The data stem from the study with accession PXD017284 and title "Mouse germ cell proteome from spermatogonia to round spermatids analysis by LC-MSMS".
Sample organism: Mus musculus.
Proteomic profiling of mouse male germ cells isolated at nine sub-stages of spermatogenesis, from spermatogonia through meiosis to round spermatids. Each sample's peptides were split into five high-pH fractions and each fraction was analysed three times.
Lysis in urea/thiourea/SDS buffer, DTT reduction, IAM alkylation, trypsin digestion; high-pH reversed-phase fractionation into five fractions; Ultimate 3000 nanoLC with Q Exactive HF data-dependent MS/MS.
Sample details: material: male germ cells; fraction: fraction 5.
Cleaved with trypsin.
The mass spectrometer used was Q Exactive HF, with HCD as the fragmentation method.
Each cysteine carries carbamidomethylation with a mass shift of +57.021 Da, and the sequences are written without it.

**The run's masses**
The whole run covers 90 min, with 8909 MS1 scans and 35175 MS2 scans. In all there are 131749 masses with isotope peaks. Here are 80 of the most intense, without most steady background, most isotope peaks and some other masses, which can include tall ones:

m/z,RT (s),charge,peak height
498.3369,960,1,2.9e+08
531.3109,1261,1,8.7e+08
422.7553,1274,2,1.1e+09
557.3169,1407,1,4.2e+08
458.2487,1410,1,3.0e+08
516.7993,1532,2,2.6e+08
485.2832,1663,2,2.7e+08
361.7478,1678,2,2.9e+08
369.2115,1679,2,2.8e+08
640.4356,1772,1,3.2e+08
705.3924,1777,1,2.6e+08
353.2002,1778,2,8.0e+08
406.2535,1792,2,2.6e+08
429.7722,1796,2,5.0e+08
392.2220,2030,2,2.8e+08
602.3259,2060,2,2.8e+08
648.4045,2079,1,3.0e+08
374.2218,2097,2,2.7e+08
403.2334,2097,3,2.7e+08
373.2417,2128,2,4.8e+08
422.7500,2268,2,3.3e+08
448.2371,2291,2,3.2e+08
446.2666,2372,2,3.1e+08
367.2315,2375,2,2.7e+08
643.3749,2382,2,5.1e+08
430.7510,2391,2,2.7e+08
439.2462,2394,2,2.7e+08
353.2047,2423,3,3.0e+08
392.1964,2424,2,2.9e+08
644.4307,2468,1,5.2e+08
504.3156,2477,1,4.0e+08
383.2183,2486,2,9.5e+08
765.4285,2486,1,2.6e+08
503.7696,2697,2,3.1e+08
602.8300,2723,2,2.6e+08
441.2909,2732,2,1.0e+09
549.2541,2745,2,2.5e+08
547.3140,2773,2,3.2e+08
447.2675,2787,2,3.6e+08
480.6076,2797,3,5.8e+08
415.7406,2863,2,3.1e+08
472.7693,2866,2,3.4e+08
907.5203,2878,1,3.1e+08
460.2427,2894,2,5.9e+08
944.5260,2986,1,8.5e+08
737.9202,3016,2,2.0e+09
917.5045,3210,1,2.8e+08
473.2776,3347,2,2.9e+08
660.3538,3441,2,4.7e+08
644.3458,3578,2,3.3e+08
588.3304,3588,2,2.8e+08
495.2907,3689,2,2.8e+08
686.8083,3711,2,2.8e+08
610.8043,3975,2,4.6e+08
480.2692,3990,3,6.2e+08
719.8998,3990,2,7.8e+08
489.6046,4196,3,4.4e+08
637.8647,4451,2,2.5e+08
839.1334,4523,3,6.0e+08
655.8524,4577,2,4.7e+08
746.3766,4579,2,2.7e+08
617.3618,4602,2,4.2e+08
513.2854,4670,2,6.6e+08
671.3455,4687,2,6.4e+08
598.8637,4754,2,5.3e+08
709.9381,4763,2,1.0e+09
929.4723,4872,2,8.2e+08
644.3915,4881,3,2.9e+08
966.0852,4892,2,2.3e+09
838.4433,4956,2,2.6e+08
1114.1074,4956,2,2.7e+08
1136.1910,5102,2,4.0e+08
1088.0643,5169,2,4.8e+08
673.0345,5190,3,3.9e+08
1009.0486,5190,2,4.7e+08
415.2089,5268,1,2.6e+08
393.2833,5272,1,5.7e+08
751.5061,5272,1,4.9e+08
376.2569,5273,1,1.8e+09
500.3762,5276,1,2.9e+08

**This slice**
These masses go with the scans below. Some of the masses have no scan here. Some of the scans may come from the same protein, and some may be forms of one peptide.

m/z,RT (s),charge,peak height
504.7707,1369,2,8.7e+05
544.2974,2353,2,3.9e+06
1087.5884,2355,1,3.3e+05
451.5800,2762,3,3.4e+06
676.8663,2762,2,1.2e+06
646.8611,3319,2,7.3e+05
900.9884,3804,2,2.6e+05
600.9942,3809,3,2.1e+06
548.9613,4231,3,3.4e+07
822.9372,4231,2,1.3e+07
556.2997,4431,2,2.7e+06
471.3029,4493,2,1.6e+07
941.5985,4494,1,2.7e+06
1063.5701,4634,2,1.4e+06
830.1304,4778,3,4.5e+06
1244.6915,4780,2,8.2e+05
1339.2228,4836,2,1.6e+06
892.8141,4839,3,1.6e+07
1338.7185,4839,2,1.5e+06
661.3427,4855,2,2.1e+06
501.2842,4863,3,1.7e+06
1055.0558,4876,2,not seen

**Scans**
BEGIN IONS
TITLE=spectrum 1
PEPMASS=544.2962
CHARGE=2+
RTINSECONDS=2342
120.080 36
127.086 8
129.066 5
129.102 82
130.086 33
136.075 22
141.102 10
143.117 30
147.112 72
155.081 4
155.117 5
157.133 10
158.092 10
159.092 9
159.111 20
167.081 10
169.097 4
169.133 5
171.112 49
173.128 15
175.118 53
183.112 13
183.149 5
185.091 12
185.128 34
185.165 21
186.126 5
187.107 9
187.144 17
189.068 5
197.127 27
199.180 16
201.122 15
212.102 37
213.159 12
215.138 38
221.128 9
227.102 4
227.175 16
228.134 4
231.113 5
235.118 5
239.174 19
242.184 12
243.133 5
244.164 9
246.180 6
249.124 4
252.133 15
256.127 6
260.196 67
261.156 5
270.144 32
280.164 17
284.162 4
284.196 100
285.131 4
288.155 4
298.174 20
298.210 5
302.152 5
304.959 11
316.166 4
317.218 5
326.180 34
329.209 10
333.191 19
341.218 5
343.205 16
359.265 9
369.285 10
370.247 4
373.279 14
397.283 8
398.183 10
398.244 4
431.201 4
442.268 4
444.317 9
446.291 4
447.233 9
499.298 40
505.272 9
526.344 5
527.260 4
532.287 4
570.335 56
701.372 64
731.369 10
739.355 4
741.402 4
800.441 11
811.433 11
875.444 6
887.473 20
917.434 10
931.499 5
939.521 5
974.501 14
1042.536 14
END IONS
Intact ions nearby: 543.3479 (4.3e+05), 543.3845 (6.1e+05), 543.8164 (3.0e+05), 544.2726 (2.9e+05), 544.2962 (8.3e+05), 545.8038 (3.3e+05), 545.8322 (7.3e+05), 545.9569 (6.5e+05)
Candidates: {"LSSVMAGVPAR": "99%"}
Source protein: WD repeat-containing protein 62 (Wdr62, Q3U3T8)
Peak labels: y7 = 701.372, y6 = 570.335, y1 = 175.118, y5 = 499.298, y3-17 = 326.180, b3-18 = 270.144, y9 = 887.473, y3 = 343.205, a2 = 173.128, b2 = 201.122, y10 = 974.501, b2-18 = 183.112, y8 = 800.441, y1-17 = 158.092, VMA internal = 302.152, AGV internal = 228.134, b3 = 288.155

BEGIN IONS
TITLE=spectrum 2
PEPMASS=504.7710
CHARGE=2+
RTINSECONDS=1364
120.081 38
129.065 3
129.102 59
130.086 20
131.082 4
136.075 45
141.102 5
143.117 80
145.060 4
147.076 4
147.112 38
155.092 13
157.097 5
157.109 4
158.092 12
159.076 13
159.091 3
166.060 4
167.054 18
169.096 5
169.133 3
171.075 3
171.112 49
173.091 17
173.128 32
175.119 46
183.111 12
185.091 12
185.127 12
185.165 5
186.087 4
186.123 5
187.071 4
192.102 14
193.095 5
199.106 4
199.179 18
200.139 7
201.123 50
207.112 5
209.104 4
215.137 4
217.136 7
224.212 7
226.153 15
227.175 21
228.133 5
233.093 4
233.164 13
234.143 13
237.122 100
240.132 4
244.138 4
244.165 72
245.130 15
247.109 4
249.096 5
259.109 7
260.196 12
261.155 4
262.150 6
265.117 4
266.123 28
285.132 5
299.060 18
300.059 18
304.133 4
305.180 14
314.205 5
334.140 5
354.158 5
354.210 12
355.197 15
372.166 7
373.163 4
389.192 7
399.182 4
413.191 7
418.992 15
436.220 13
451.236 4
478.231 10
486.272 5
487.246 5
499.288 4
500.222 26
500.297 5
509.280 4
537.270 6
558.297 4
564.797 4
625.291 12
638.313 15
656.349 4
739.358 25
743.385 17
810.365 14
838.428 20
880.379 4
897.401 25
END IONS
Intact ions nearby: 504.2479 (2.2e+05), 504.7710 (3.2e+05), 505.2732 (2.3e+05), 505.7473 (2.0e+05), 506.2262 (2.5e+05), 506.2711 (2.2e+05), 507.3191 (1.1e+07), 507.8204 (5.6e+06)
Candidates: {"AVVTTTMASK": "99%"}
Source protein: Ankyrin repeat domain-containing protein 17 (Ankrd17, Q99NH0)
Peak labels: a2 = 143.117, y1-18 = 129.102, b2 = 171.112, y1 = 147.112, y7 = 739.358, y1-17 = 130.086, y8 = 838.428, y6 = 638.313, y3 = 305.180, y4 = 436.220, y2 = 234.143, y5 = 537.270, TTM internal = 334.140, TMA internal = 304.133

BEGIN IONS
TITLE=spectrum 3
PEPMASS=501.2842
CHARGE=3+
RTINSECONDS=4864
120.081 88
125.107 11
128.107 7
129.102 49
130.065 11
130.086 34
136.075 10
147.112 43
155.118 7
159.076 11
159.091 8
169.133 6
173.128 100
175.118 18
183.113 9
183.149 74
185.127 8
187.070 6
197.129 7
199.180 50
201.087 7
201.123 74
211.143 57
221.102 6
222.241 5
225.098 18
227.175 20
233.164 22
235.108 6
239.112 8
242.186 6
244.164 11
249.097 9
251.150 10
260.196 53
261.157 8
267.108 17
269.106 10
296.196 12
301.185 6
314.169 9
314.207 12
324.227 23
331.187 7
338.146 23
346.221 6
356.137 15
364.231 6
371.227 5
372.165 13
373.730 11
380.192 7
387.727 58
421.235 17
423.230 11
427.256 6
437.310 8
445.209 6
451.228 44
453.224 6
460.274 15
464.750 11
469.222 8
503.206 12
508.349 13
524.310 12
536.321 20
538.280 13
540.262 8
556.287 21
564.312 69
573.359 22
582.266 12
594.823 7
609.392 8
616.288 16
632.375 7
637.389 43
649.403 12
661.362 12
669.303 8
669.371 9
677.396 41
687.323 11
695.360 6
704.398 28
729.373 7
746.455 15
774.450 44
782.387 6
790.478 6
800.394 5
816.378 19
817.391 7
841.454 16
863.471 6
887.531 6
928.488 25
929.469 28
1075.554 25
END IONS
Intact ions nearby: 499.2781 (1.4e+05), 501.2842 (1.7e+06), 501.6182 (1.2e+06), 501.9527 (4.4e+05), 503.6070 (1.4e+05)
Candidates: {"LSLIFSHMLAELK": "95%"}
Source protein: E3 ubiquitin-protein ligase CBL (Cbl, P22682) (or a close relative)
Peak labels: a2 = 173.128, Imm-F = 120.081, b2 = 201.123, y2 = 260.196, y1-18 = 129.102, y1 = 147.112, y1-17 = 130.086, y6 = 704.398, y8 = 928.488, y9 = 1075.554, y5 = 573.359, y7^2 = 421.235, y7 = 841.454, y4 = 460.274, SHM internal = 356.137, FSH internal = 372.165, y9^2 = 538.280, FSHM internal = 503.206, b3 = 314.207, b3-18 = 296.196, y8^2 = 464.750, LAE internal = 314.169, b12-18^2 = 669.371, b2-18 = 183.113, SHML internal = 469.222, y10^2 = 594.823, HMLA internal = 453.224, y2-18 = 242.186, LAEL internal = 427.256, MLAE internal = 445.209, y3-18 = 371.227

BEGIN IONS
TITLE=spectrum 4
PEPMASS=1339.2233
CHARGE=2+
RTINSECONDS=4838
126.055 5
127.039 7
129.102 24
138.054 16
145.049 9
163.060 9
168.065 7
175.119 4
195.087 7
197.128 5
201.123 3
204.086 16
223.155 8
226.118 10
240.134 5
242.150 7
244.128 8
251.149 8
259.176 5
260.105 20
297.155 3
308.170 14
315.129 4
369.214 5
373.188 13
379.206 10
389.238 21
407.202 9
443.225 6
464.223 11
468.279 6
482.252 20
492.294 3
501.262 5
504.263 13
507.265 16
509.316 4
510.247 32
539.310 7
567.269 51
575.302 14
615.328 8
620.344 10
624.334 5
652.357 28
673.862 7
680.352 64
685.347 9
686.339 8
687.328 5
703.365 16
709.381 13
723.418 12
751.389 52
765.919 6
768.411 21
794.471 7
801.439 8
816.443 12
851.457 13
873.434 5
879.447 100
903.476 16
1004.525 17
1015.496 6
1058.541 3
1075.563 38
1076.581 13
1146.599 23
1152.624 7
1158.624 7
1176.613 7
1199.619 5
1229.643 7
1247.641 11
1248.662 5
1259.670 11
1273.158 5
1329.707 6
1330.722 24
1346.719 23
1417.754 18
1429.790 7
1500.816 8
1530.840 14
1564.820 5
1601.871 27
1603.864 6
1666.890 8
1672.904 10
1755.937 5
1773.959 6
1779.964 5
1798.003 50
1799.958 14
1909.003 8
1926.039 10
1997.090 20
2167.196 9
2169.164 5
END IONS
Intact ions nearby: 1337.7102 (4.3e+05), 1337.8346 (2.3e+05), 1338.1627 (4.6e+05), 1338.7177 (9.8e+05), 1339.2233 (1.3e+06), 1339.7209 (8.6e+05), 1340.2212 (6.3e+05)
Candidates: {"MQLHGIAQPVTAVALAATSLQADKEI via the M+1 peak": "99%"}
Source protein: GA-binding protein alpha chain (Gabpa, Q00422)
Peak labels: b8 = 879.447, b6 = 680.352, b7 = 751.389, b5 = 567.269, y18 = 1798.003, b10 = 1075.563, b4 = 510.247, a6 = 652.357, b16 = 1601.871, y13 = 1330.722, y11 = 1146.599, b13 = 1346.719, y3 = 389.238, y20 = 1997.090, a4 = 482.252, b2 = 260.105, b14 = 1417.754, y9 = 1004.525, y6 = 703.365, y8 = 903.476, y5 = 575.302, b15 = 1530.840, LHG internal = 308.170, b14^2 = 709.381, a8 = 851.457, y4 = 504.263, b3 = 373.188, y7 = 816.443, y12 = 1259.670, b12 = 1247.641, b17 = 1672.904, QP internal = 226.118, QLH internal = 379.206, y19 = 1926.039, y6-18 = 685.347, y22 = 2167.196, DK internal = 244.128, y6-17 = 686.339, y19-17 = 1909.003, LH internal = 251.149, LH-28 internal = 223.155, b16^2 = 801.439, y15 = 1500.816, b11 = 1176.613, y23^2 = 1152.624, b13^2 = 673.862, HG internal = 195.087, QL internal = 242.150, b12-18 = 1229.643, y14 = 1429.790, PVTAV internal = 468.279, b15^2 = 765.919, p-18^2 = 1329.707, b18 = 1773.959, QADK internal = 443.225, b25^2 = 1273.158, y18-18 = 1779.964, PV internal = 197.128, PVTA internal = 369.214, b18-18 = 1755.937, QAD internal = 315.129, b10-17 = 1058.541, AQP internal = 297.155, VT internal = 201.123

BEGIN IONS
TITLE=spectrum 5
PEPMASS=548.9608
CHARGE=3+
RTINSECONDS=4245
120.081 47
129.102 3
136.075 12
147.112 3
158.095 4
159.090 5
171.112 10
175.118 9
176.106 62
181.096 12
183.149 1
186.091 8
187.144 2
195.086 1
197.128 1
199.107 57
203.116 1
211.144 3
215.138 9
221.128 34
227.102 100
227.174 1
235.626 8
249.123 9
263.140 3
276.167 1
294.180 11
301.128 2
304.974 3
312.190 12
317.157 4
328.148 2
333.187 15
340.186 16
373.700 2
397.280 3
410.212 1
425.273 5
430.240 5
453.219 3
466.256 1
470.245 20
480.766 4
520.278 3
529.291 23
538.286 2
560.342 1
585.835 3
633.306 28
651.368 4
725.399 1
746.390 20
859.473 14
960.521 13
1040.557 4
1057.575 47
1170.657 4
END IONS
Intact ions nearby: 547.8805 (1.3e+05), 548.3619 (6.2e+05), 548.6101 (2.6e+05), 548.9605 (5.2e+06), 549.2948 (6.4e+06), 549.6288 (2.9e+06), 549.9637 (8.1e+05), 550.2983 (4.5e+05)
Candidates: {"FTPEIPTLLYHGTR": "99%"}
Source protein: Lymphocyte-specific helicase (Hells, Q60848)
Peak labels: PE internal = 227.102, TP internal = 199.107, Imm-F = 120.081, y9 = 1057.575, a2 = 221.128, y5 = 633.306, y9^2 = 529.291, y6 = 746.390, y4 = 470.245, PEI internal = 340.186, y3 = 333.187, y7 = 859.473, y8 = 960.521, Imm-Y = 136.075, IPT internal = 312.190, TP-18 internal = 181.096, IPT-18 internal = 294.180, TP-28 internal = 171.112, TL internal = 215.138, b2 = 249.123, y1 = 175.118, y4^2 = 235.626, IPTL internal = 425.273, y7^2 = 430.240, y5^2 = 317.157, PEIPTL internal = 651.368, y8^2 = 480.766, y9-17 = 1040.557, y10 = 1170.657, IP internal = 211.144, y10^2 = 585.835, y4-17 = 453.219, YH internal = 301.128, TPE internal = 328.148, TL-28 internal = 187.144, y6^2 = 373.700, PEIPT internal = 538.286, TL-18 internal = 197.128, LL internal = 227.174, y2 = 276.167, y12^3 = 466.256, PTLLYH internal = 725.399, HG internal = 195.086, IP-28 internal = 183.149

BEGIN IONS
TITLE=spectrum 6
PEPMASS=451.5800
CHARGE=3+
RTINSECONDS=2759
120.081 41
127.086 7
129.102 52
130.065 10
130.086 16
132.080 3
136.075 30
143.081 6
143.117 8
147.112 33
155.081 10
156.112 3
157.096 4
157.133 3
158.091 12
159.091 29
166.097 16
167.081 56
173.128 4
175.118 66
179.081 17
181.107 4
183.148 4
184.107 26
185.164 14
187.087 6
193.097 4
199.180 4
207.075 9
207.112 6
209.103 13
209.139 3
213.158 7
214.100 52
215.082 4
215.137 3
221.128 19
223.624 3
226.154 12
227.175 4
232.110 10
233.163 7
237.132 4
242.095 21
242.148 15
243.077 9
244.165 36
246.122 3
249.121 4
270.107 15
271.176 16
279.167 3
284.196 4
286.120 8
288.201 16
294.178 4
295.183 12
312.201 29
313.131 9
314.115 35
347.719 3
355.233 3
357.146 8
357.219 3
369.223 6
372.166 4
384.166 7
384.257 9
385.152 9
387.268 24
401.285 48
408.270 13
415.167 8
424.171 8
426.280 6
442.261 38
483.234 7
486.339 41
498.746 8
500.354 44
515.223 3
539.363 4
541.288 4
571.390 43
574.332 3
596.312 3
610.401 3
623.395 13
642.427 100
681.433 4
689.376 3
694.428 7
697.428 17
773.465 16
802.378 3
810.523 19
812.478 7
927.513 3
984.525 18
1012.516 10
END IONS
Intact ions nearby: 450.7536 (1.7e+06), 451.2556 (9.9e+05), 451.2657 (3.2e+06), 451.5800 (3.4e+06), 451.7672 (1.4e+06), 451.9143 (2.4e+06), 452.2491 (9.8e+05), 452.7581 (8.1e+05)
Candidates: {"PGDSWLSRPIPK": "90%"}
Source protein: E3 ubiquitin-protein ligase CBL (Cbl, P22682)
Peak labels: y1-18 = 129.102, y2 = 244.165, y1 = 147.112, Imm-W = 159.091, y7 = 810.523, y6 = 697.428, y1-17 = 130.086, b3 = 270.107, y2-18 = 226.154, b2 = 155.081, b9^2 = 498.746, a2 = 127.086, y5 = 610.401

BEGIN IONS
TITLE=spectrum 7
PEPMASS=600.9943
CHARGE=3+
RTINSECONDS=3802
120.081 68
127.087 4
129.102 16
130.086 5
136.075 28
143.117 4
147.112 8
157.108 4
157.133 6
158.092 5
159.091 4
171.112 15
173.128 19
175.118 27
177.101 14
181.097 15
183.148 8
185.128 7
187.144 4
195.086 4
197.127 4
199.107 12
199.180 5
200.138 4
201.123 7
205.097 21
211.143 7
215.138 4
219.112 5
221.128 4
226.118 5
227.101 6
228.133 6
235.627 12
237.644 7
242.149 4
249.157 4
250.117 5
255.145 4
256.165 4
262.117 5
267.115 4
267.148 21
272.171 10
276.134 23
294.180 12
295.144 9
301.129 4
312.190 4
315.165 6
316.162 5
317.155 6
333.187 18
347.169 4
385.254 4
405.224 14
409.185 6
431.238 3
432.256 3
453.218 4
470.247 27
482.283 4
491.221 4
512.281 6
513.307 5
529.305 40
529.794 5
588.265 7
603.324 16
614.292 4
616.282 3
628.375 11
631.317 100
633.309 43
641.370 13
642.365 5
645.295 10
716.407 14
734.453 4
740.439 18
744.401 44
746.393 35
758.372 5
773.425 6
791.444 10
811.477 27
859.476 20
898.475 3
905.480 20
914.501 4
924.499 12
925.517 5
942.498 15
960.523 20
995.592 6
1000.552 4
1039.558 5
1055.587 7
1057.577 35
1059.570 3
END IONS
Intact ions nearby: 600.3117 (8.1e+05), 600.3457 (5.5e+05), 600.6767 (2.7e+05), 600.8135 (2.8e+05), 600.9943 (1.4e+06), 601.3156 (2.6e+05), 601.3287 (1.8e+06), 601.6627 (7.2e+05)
Compared with scan 5, this peptide measures about 156.10 Da heavier. Recurring here: scan 5's y4, y4^2, y5, y5^2, y6, y7, y8 and y9. Shifted by that mass: that scan's b2 to 405.224 (b3 here).
Candidates: {"RFTPEIPTLLYHGTR": "99%"}
Source protein: Lymphocyte-specific helicase (Hells, Q60848)
Peak labels: b5 = 631.317, Imm-F = 120.081, b6 = 744.401, y5 = 633.309, y9 = 1057.577, y6 = 746.393, Imm-Y = 136.075, y1 = 175.118, y4 = 470.247, y8 = 960.523, y7 = 859.476, y3 = 333.187, a5 = 603.324, TP-18 internal = 181.097, TP-28 internal = 171.112, b8 = 942.498, b3 = 405.224, a6 = 716.407, b8-18 = 924.499, TP internal = 199.107, IPT-18 internal = 294.180, y4^2 = 235.627, IP-28 internal = 183.148, IP internal = 211.143, b9 = 1055.587, y5^2 = 317.155, PE internal = 227.101, b5^2 = 316.162, y9-18 = 1039.558, y1-17 = 158.092, TL internal = 215.138, b5-17 = 614.292, IPT internal = 312.190, y4-17 = 453.218, YH internal = 301.129, TL-28 internal = 187.144, HG internal = 195.086, TL-18 internal = 197.127, a8 = 914.501, y1-18 = 157.108, y5-17 = 616.282

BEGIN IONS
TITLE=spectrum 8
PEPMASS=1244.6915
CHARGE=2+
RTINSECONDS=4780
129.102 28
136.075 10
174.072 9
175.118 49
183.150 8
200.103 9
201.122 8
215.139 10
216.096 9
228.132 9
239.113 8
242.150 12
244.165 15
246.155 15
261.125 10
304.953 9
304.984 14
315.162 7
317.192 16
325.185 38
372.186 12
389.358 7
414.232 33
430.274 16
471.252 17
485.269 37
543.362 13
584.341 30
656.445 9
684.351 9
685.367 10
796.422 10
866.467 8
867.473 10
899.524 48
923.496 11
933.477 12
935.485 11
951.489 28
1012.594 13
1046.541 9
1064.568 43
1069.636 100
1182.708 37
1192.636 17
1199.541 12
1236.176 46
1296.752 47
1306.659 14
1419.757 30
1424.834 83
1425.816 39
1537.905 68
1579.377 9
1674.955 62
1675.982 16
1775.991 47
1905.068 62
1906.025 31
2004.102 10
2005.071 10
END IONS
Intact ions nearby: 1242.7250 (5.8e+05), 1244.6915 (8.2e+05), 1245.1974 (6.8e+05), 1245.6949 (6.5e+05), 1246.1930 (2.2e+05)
Candidates: {"LTQAAVETHLQNLGLGGELLLAAR": "99%"}
Source protein: Atypical kinase COQ8A, mitochondrial (Coq8a, Q60936)
Peak labels: y11 = 1069.636, y14 = 1424.834, y15 = 1537.905, y18 = 1905.068, y16 = 1674.955, y1 = 175.118, y9 = 899.524, y17 = 1775.991, y13 = 1296.752, p-17^2 = 1236.176, b10 = 1064.568, b3-18 = 325.185, b5 = 485.269, y12 = 1182.708, b4 = 414.232, b6 = 584.341, b13 = 1419.757, b9 = 951.489, b11 = 1192.636, y4 = 430.274, y3 = 317.192, y2 = 246.155, b12 = 1306.659, y5 = 543.362, b9-18 = 933.477, LQ internal = 242.150, TQAA internal = 372.186, a9 = 923.496, b2 = 215.139, y19 = 2004.102, b8-18 = 796.422, y6 = 656.445, QA internal = 200.103, NL internal = 228.132, TH internal = 239.113

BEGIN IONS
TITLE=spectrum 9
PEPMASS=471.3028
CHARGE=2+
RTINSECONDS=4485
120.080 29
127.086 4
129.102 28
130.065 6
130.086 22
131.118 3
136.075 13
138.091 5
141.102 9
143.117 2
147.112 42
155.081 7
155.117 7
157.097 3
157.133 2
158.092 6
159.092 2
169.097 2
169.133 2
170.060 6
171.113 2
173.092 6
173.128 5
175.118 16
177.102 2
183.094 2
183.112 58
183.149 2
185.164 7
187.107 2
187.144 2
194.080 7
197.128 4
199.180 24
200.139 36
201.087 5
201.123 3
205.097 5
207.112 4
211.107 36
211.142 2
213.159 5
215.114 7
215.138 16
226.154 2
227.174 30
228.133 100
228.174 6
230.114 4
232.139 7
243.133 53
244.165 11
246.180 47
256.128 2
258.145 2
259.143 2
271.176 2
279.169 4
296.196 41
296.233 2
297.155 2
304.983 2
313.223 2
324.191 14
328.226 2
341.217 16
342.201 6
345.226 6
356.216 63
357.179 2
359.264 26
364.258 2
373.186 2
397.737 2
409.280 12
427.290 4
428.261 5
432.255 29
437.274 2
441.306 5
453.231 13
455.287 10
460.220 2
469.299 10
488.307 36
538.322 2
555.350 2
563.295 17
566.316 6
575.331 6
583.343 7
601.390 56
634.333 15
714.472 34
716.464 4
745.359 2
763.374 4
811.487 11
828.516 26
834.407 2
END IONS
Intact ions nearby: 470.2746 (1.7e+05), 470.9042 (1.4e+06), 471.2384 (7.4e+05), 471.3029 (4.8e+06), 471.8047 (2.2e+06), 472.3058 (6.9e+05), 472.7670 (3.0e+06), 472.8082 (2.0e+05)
Candidates: {"LNILEIVK": "99%"}
Source protein: GA-binding protein alpha chain (Gabpa, Q00422)
Peak labels: b2 = 228.133, ILE internal = 356.216, y5 = 601.390, LE internal = 243.133, y2 = 246.180, y1 = 147.112, y4 = 488.307, b2-17 = 211.107, a2 = 200.139, y6 = 714.472, IL internal = 227.174, y1-18 = 129.102, y3 = 359.264, y7 = 828.516, IL-28 internal = 199.180, y1-17 = 130.086, b3 = 341.217, LE-28 internal = 215.138, b3-17 = 324.191, y7-17 = 811.487, ILEI internal = 469.299, LEIV internal = 455.287, IV-28 internal = 185.164, b5 = 583.343, EIV internal = 342.201, b5-17 = 566.316, IV internal = 213.159, a3 = 313.223, b4-17 = 437.274, a5 = 555.350

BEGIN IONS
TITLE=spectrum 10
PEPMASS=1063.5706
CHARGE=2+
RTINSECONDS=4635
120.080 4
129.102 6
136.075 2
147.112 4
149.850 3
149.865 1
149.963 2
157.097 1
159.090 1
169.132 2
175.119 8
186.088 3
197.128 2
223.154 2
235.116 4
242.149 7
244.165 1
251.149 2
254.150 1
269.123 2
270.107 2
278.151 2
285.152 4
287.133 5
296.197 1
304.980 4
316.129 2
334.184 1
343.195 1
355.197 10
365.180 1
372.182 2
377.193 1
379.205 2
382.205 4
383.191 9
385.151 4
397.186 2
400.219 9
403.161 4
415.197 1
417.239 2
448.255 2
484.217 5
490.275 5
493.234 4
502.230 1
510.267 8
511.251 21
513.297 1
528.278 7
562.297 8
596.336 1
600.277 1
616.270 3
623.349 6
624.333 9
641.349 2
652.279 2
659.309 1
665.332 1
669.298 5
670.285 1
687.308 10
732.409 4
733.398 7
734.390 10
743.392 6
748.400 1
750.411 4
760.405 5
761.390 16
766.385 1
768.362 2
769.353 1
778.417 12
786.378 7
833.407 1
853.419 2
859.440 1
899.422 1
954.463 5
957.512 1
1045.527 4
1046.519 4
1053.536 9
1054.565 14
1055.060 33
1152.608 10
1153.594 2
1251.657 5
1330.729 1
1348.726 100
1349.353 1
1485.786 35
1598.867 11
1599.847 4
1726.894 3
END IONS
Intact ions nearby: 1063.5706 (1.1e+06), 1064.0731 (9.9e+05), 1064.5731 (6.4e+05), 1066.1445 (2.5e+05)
Candidates: {"QGTLQIHPVVVTSFEIAMR": "99%"}
Source protein: Lymphocyte-specific helicase (Hells, Q60848)
Peak labels: y12 = 1348.726, y13 = 1485.786, p-17^2 = 1055.060, b5-17 = 511.251, b7-17 = 761.390, p-18^2 = 1054.565, b7 = 778.417, y14 = 1598.867, y10 = 1152.608, y13-18^2 = 734.390, b4 = 400.219, b6-17 = 624.333, b4-17 = 383.191, y9 = 1053.536, y1 = 175.119, b5-18 = 510.267, b5 = 528.278, LQ internal = 242.149, b6-18 = 623.349, y13^2 = 743.392, y8 = 954.463, b7-18 = 760.405, y11 = 1251.657, y4 = 490.275, b3 = 287.133, Imm-F = 120.080, b4-18 = 382.205, HP internal = 235.116, b2 = 186.088, b3-18 = 269.123, IH internal = 251.149, b6 = 641.349, PV-28 internal = 169.132, IH-28 internal = 223.154, QIH internal = 379.205, y7 = 853.419, b3-17 = 270.107, PV internal = 197.128, TLQ internal = 343.195, PVV internal = 296.197, HPV internal = 334.184, y3 = 377.193, b9-17 = 957.512, y12-18 = 1330.729, y6 = 766.385

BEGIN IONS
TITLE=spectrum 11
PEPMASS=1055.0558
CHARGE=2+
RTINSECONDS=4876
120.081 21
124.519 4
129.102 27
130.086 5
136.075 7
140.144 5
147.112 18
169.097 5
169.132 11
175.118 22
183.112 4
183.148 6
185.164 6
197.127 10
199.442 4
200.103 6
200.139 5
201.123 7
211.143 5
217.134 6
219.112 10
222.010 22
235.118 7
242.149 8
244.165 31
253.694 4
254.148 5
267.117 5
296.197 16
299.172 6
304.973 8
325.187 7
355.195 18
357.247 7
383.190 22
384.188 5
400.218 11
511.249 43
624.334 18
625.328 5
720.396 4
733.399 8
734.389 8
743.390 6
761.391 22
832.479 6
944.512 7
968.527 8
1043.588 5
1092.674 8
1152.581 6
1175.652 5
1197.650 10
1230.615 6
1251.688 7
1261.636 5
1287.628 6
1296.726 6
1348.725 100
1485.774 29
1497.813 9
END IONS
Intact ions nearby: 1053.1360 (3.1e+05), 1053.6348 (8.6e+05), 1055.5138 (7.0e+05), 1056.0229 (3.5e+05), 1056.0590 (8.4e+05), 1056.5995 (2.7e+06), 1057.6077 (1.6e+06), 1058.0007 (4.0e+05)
Against scan 10, this peptide measures about 17.03 Da lighter. The peaks in common include that scan's y1, y12, y13 and y13^2. Shifted by that mass: scan 10's b4 to 383.190, b5 to 511.249, b6 to 624.334, b7 to 761.391.
Candidates: {"[-17.0265]-QGTLQIHPVVVTSFEIAMR": "90%"}
Source protein: Lymphocyte-specific helicase (Hells, Q60848)
Peak labels: y12 = 1348.725, b5 = 511.249, y13 = 1485.774, b4 = 383.190, b7 = 761.391, y1 = 175.118, Imm-F = 120.081, b6 = 624.334, a4 = 355.195, PVV internal = 296.197, PV-28 internal = 169.132, GTLQ internal = 400.218, PV internal = 197.127, a7 = 733.399, LQ internal = 242.149, y13-18^2 = 734.389, VT internal = 201.123, HP internal = 235.118, y13^2 = 743.390, VT-18 internal = 183.112

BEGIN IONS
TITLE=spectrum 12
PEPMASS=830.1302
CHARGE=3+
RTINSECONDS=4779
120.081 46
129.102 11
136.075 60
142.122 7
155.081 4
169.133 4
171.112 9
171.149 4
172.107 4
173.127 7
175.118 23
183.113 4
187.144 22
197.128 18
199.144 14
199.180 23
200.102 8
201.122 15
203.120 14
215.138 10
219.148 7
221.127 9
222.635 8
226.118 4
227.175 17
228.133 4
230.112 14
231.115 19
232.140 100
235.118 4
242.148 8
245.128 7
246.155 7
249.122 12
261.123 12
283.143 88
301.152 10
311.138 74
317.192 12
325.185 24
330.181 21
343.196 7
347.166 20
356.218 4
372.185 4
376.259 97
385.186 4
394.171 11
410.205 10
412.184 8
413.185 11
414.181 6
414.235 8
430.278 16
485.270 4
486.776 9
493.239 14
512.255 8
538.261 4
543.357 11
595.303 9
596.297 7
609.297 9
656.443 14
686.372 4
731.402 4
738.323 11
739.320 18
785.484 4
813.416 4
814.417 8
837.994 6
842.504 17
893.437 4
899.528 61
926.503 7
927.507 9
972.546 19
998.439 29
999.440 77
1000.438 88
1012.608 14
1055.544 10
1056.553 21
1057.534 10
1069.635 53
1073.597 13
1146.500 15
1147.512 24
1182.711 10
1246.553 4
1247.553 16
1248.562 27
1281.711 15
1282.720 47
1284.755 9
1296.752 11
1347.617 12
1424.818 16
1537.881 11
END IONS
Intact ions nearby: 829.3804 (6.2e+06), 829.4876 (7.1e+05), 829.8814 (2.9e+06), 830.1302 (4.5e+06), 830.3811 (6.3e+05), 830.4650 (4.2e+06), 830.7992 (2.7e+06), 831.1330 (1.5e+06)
The same neutral mass as scan 8, at another charge and at about the same time. The peaks in common include scan 8's y5, y6, y9, y11, y12, y13, y14 and y15.
Candidates: {"LTQAAVETHLQNLGLGGELLLAAR": "99%"}
Source protein: Atypical kinase COQ8A, mitochondrial (Coq8a, Q60936)
Peak labels: y9 = 899.528, y11 = 1069.635, b3-18 = 325.185, y1 = 175.118, a2 = 187.144, b2-18 = 197.128, y8 = 842.504, y14 = 1424.818, y4 = 430.278, y10 = 1012.608, y6 = 656.443, y21^2 = 1073.597, y3 = 317.192, y13 = 1296.752, y5 = 543.357, y15 = 1537.881, b2 = 215.138, y12 = 1182.711, b8 = 814.417, b4 = 414.235, AAV internal = 242.148, b3 = 343.196, y2 = 246.155, GLG internal = 228.133, y7 = 785.484, TQAA internal = 372.185, b5 = 485.270, ELL internal = 356.218

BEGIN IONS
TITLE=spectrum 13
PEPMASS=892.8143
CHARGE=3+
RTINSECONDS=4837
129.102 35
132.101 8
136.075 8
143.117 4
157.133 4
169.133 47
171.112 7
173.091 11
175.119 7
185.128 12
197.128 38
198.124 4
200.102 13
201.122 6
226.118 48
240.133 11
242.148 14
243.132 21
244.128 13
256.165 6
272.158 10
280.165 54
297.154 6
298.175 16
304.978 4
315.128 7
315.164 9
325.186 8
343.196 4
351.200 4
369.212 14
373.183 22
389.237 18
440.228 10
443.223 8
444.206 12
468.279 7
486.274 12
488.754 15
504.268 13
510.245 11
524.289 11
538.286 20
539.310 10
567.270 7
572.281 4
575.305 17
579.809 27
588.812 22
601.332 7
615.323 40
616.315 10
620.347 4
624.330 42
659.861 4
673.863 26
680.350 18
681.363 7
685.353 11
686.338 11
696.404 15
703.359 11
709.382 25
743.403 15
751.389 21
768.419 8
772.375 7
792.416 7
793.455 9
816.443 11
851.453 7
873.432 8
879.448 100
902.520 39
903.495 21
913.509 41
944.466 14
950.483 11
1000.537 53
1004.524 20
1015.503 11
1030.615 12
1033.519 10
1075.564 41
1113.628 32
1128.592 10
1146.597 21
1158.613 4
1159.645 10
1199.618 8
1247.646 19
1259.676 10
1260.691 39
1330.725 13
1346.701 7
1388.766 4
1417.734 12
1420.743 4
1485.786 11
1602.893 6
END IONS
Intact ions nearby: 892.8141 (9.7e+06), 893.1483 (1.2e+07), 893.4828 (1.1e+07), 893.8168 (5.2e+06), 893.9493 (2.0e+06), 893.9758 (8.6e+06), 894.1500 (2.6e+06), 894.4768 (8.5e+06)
Candidates: {"MQLHGIAQPVTAVALAATSLQADKEI": "99%"}
Source protein: GA-binding protein alpha chain (Gabpa, Q00422)
Peak labels: b8 = 879.448, PVT-18 internal = 280.165, QP internal = 226.118, PV-28 internal = 169.133, b12^2 = 624.330, b10 = 1075.564, b12-18^2 = 615.323, PV internal = 197.128, b11-18^2 = 579.809, b13^2 = 673.863, b14^2 = 709.382, b11^2 = 588.812, b3 = 373.183, b7 = 751.389, y2-18 = 243.132, y11 = 1146.597, y9 = 1004.524, b10^2 = 538.286, b12 = 1247.646, b6 = 680.350, y3 = 389.237, y5 = 575.305, PVT internal = 298.175, b9^2 = 488.754, QL internal = 242.148, PVTA internal = 369.212, y4 = 504.268, DK internal = 244.128, y13 = 1330.725, AQ internal = 200.102, ADKE internal = 444.206, IA internal = 185.128, y7 = 816.443, y6-18 = 685.353, y6-17 = 686.338, y6 = 703.359, TA internal = 173.091, b4 = 510.245, y12 = 1259.676, b8^2 = 440.228, y11-18 = 1128.592, VTA internal = 272.158, ADK internal = 315.164, QADK internal = 443.223, y1 = 132.101, QPV internal = 325.186, GI internal = 171.112, PVTAV internal = 468.279, a8 = 851.453, b5 = 567.270, QAD internal = 315.128, ALA internal = 256.165, VT internal = 201.122, AQP internal = 297.154, IA-28 internal = 157.133, b11-18 = 1158.613, GI-28 internal = 143.117, QP-28 internal = 198.124, TAVA internal = 343.196

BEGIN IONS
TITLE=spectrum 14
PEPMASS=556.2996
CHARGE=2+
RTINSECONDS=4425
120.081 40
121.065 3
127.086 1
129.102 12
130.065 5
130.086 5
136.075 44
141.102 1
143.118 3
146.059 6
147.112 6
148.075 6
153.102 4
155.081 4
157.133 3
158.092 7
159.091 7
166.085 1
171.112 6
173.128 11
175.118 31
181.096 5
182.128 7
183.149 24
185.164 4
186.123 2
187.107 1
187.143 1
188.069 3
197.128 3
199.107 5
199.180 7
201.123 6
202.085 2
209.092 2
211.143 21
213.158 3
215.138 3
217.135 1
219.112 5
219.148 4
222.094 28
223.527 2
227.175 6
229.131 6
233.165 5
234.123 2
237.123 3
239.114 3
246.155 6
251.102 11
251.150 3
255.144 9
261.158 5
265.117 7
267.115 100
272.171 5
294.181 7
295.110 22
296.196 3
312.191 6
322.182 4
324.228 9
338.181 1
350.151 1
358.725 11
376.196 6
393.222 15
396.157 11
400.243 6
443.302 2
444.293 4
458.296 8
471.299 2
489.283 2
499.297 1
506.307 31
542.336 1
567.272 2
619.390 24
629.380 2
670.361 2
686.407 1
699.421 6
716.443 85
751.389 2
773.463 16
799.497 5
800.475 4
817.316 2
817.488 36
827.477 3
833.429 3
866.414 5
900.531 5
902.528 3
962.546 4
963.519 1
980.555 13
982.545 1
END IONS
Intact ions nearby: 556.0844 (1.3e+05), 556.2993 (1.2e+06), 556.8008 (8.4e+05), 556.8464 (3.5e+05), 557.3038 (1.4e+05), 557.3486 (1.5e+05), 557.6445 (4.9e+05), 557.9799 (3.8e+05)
Candidates: {"MYTPLLFAR": "99%"}
Source protein: F-box only protein 9 (Fbxo9, Q8BK06)
Peak labels: a2 = 267.115, y6 = 716.443, Imm-Y = 136.075, Imm-F = 120.081, y7 = 817.488, y4 = 506.307, y1 = 175.118, PL-28 internal = 183.149, y5 = 619.390, b2 = 295.110, PL internal = 211.143, y3 = 393.222, y8 = 980.555, y6^2 = 358.725, b3 = 396.157, PLL internal = 324.228, TPL-18 internal = 294.181, LL-28 internal = 199.180, YT internal = 265.117, y1-17 = 158.092, TPL internal = 312.191, TP-28 internal = 171.112, y2-17 = 229.131, LL internal = 227.175, y3-17 = 376.196, y6-17 = 699.421, y7-18^2 = 400.243, y2 = 246.155, LF-28 internal = 233.165, FA internal = 219.112, TP-18 internal = 181.096, LF internal = 261.158, TP internal = 199.107, y8-18 = 962.546, YT-28 internal = 237.123, y4-17 = 489.283, y8-17 = 963.519, PLLFA internal = 542.336

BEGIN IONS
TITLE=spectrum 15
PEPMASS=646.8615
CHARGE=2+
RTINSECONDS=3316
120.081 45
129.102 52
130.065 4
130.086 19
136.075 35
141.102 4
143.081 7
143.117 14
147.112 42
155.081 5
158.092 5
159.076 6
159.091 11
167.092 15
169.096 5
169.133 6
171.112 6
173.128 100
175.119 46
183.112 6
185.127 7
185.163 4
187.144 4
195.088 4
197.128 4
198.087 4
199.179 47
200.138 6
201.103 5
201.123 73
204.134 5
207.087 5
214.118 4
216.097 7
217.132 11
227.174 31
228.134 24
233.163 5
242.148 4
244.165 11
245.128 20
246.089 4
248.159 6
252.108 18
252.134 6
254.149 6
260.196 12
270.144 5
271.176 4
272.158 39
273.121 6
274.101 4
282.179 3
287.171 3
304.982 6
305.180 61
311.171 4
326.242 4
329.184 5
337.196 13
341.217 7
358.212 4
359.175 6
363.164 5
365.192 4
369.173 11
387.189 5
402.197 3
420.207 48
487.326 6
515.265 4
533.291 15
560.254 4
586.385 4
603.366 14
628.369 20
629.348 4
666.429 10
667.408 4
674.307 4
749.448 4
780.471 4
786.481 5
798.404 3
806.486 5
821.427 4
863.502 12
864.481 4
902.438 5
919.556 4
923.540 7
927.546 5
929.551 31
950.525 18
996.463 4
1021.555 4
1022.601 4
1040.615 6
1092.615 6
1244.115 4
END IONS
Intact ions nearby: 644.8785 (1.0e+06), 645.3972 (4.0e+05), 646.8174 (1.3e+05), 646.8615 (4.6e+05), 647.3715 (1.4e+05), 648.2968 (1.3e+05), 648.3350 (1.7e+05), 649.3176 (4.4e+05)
Candidates: {"SLAASGGYVNIIK": "99%"}
Source protein: Ankyrin repeat domain-containing protein 17 (Ankrd17, Q99NH0)
Peak labels: a2 = 173.128, b2 = 201.123, y1-18 = 129.102, y1 = 147.112, b3 = 272.158, Imm-Y = 136.075, y1-17 = 130.086, y9 = 950.525, y2 = 260.196, y8 = 863.502, a3 = 244.165, ASG internal = 216.097, NII internal = 341.217, y4 = 487.326, b3-18 = 254.149, y11 = 1092.615, b2-18 = 183.112, y7 = 806.486, b10-18 = 902.438, y5 = 586.385, y10 = 1021.555, ASG-18 internal = 198.087, y6 = 749.448

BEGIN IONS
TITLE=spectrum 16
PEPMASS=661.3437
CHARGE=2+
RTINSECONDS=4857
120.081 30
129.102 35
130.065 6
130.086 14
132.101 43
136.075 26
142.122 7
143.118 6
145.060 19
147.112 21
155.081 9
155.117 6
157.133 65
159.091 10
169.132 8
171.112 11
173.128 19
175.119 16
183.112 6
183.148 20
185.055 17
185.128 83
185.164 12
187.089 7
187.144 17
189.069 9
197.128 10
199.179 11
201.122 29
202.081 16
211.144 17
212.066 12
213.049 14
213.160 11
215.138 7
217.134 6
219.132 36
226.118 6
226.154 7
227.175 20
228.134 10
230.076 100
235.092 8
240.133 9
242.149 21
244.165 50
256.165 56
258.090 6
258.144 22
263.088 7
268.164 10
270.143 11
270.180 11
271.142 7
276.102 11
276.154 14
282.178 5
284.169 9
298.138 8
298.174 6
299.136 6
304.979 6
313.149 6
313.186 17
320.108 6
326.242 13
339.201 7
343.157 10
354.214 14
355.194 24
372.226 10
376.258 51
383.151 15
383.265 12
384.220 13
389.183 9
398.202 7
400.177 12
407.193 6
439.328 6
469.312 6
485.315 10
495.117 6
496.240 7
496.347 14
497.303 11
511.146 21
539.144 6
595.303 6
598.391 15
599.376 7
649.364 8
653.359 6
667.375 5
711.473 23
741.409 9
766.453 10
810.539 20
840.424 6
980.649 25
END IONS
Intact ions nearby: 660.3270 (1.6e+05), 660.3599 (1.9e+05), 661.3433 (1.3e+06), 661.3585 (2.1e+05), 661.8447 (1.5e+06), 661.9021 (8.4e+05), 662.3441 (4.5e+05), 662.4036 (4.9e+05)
Candidates: none found
A peptide near this m/z would explain some peaks: DNIGLVLLLQPK, 2+, precursor 661.90. Ions: y1 = 147.112, b2 = 230.076, y2 = 244.165, y3 = 372.226, y5 = 598.391, y6 = 711.473, y7 = 810.539, y9 = 980.649

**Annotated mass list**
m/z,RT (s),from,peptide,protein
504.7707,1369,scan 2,AVVTTTMASK,Ankrd17
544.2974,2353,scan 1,LSSVMAGVPAR,Wdr62
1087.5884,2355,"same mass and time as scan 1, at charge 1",LSSVMAGVPAR,Wdr62
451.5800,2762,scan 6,PGDSWLSRPIPK,Cbl
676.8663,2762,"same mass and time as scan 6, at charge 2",PGDSWLSRPIPK,Cbl
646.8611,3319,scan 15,SLAASGGYVNIIK,Ankrd17
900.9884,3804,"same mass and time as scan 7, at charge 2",RFTPEIPTLLYHGTR,Hells
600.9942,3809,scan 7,RFTPEIPTLLYHGTR,Hells
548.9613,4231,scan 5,FTPEIPTLLYHGTR,Hells
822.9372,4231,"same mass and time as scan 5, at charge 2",FTPEIPTLLYHGTR,Hells
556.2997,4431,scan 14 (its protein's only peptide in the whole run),MYTPLLFAR,Fbxo9 (rests on one peptide)
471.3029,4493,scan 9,LNILEIVK,Gabpa
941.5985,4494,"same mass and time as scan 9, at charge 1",LNILEIVK,Gabpa
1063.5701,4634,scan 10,QGTLQIHPVVVTSFEIAMR,Hells
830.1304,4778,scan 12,LTQAAVETHLQNLGLGGELLLAAR,Coq8a
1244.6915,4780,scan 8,LTQAAVETHLQNLGLGGELLLAAR,Coq8a
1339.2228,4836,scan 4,MQLHGIAQPVTAVALAATSLQADKEI via the M+1 peak,Gabpa
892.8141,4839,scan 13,MQLHGIAQPVTAVALAATSLQADKEI,Gabpa
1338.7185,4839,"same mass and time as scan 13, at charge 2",MQLHGIAQPVTAVALAATSLQADKEI,Gabpa
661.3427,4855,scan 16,unknown,-
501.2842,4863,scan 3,LSLIFSHMLAELK,Cbl (or a close relative)
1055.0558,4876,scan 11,[-17.0265]-QGTLQIHPVVVTSFEIAMR,Hells

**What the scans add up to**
- Scans 2 and 15: 2 peptides of Ankyrin repeat domain-containing protein 17 (Ankrd17, Q99NH0). These scans cover residues 1184-1196 and 1637-1646 of its 2603 residues.
- Scans 3 and 6: 2 peptides of E3 ubiquitin-protein ligase CBL (Cbl, P22682). These scans cover residues 152-164 and 584-595 of its 913 residues. 1 of the peptides could also come from a close relative.
- Scans 4, 9 and 13: 2 peptides of GA-binding protein alpha chain (Gabpa, Q00422). These scans cover residues 108-115 and 429-454 of its 454 residues.
- Scans 5, 7, 10 and 11: 3 peptides of Lymphocyte-specific helicase (Hells, Q60848). These scans cover residues 275-289 and 303-321 of its 821 residues.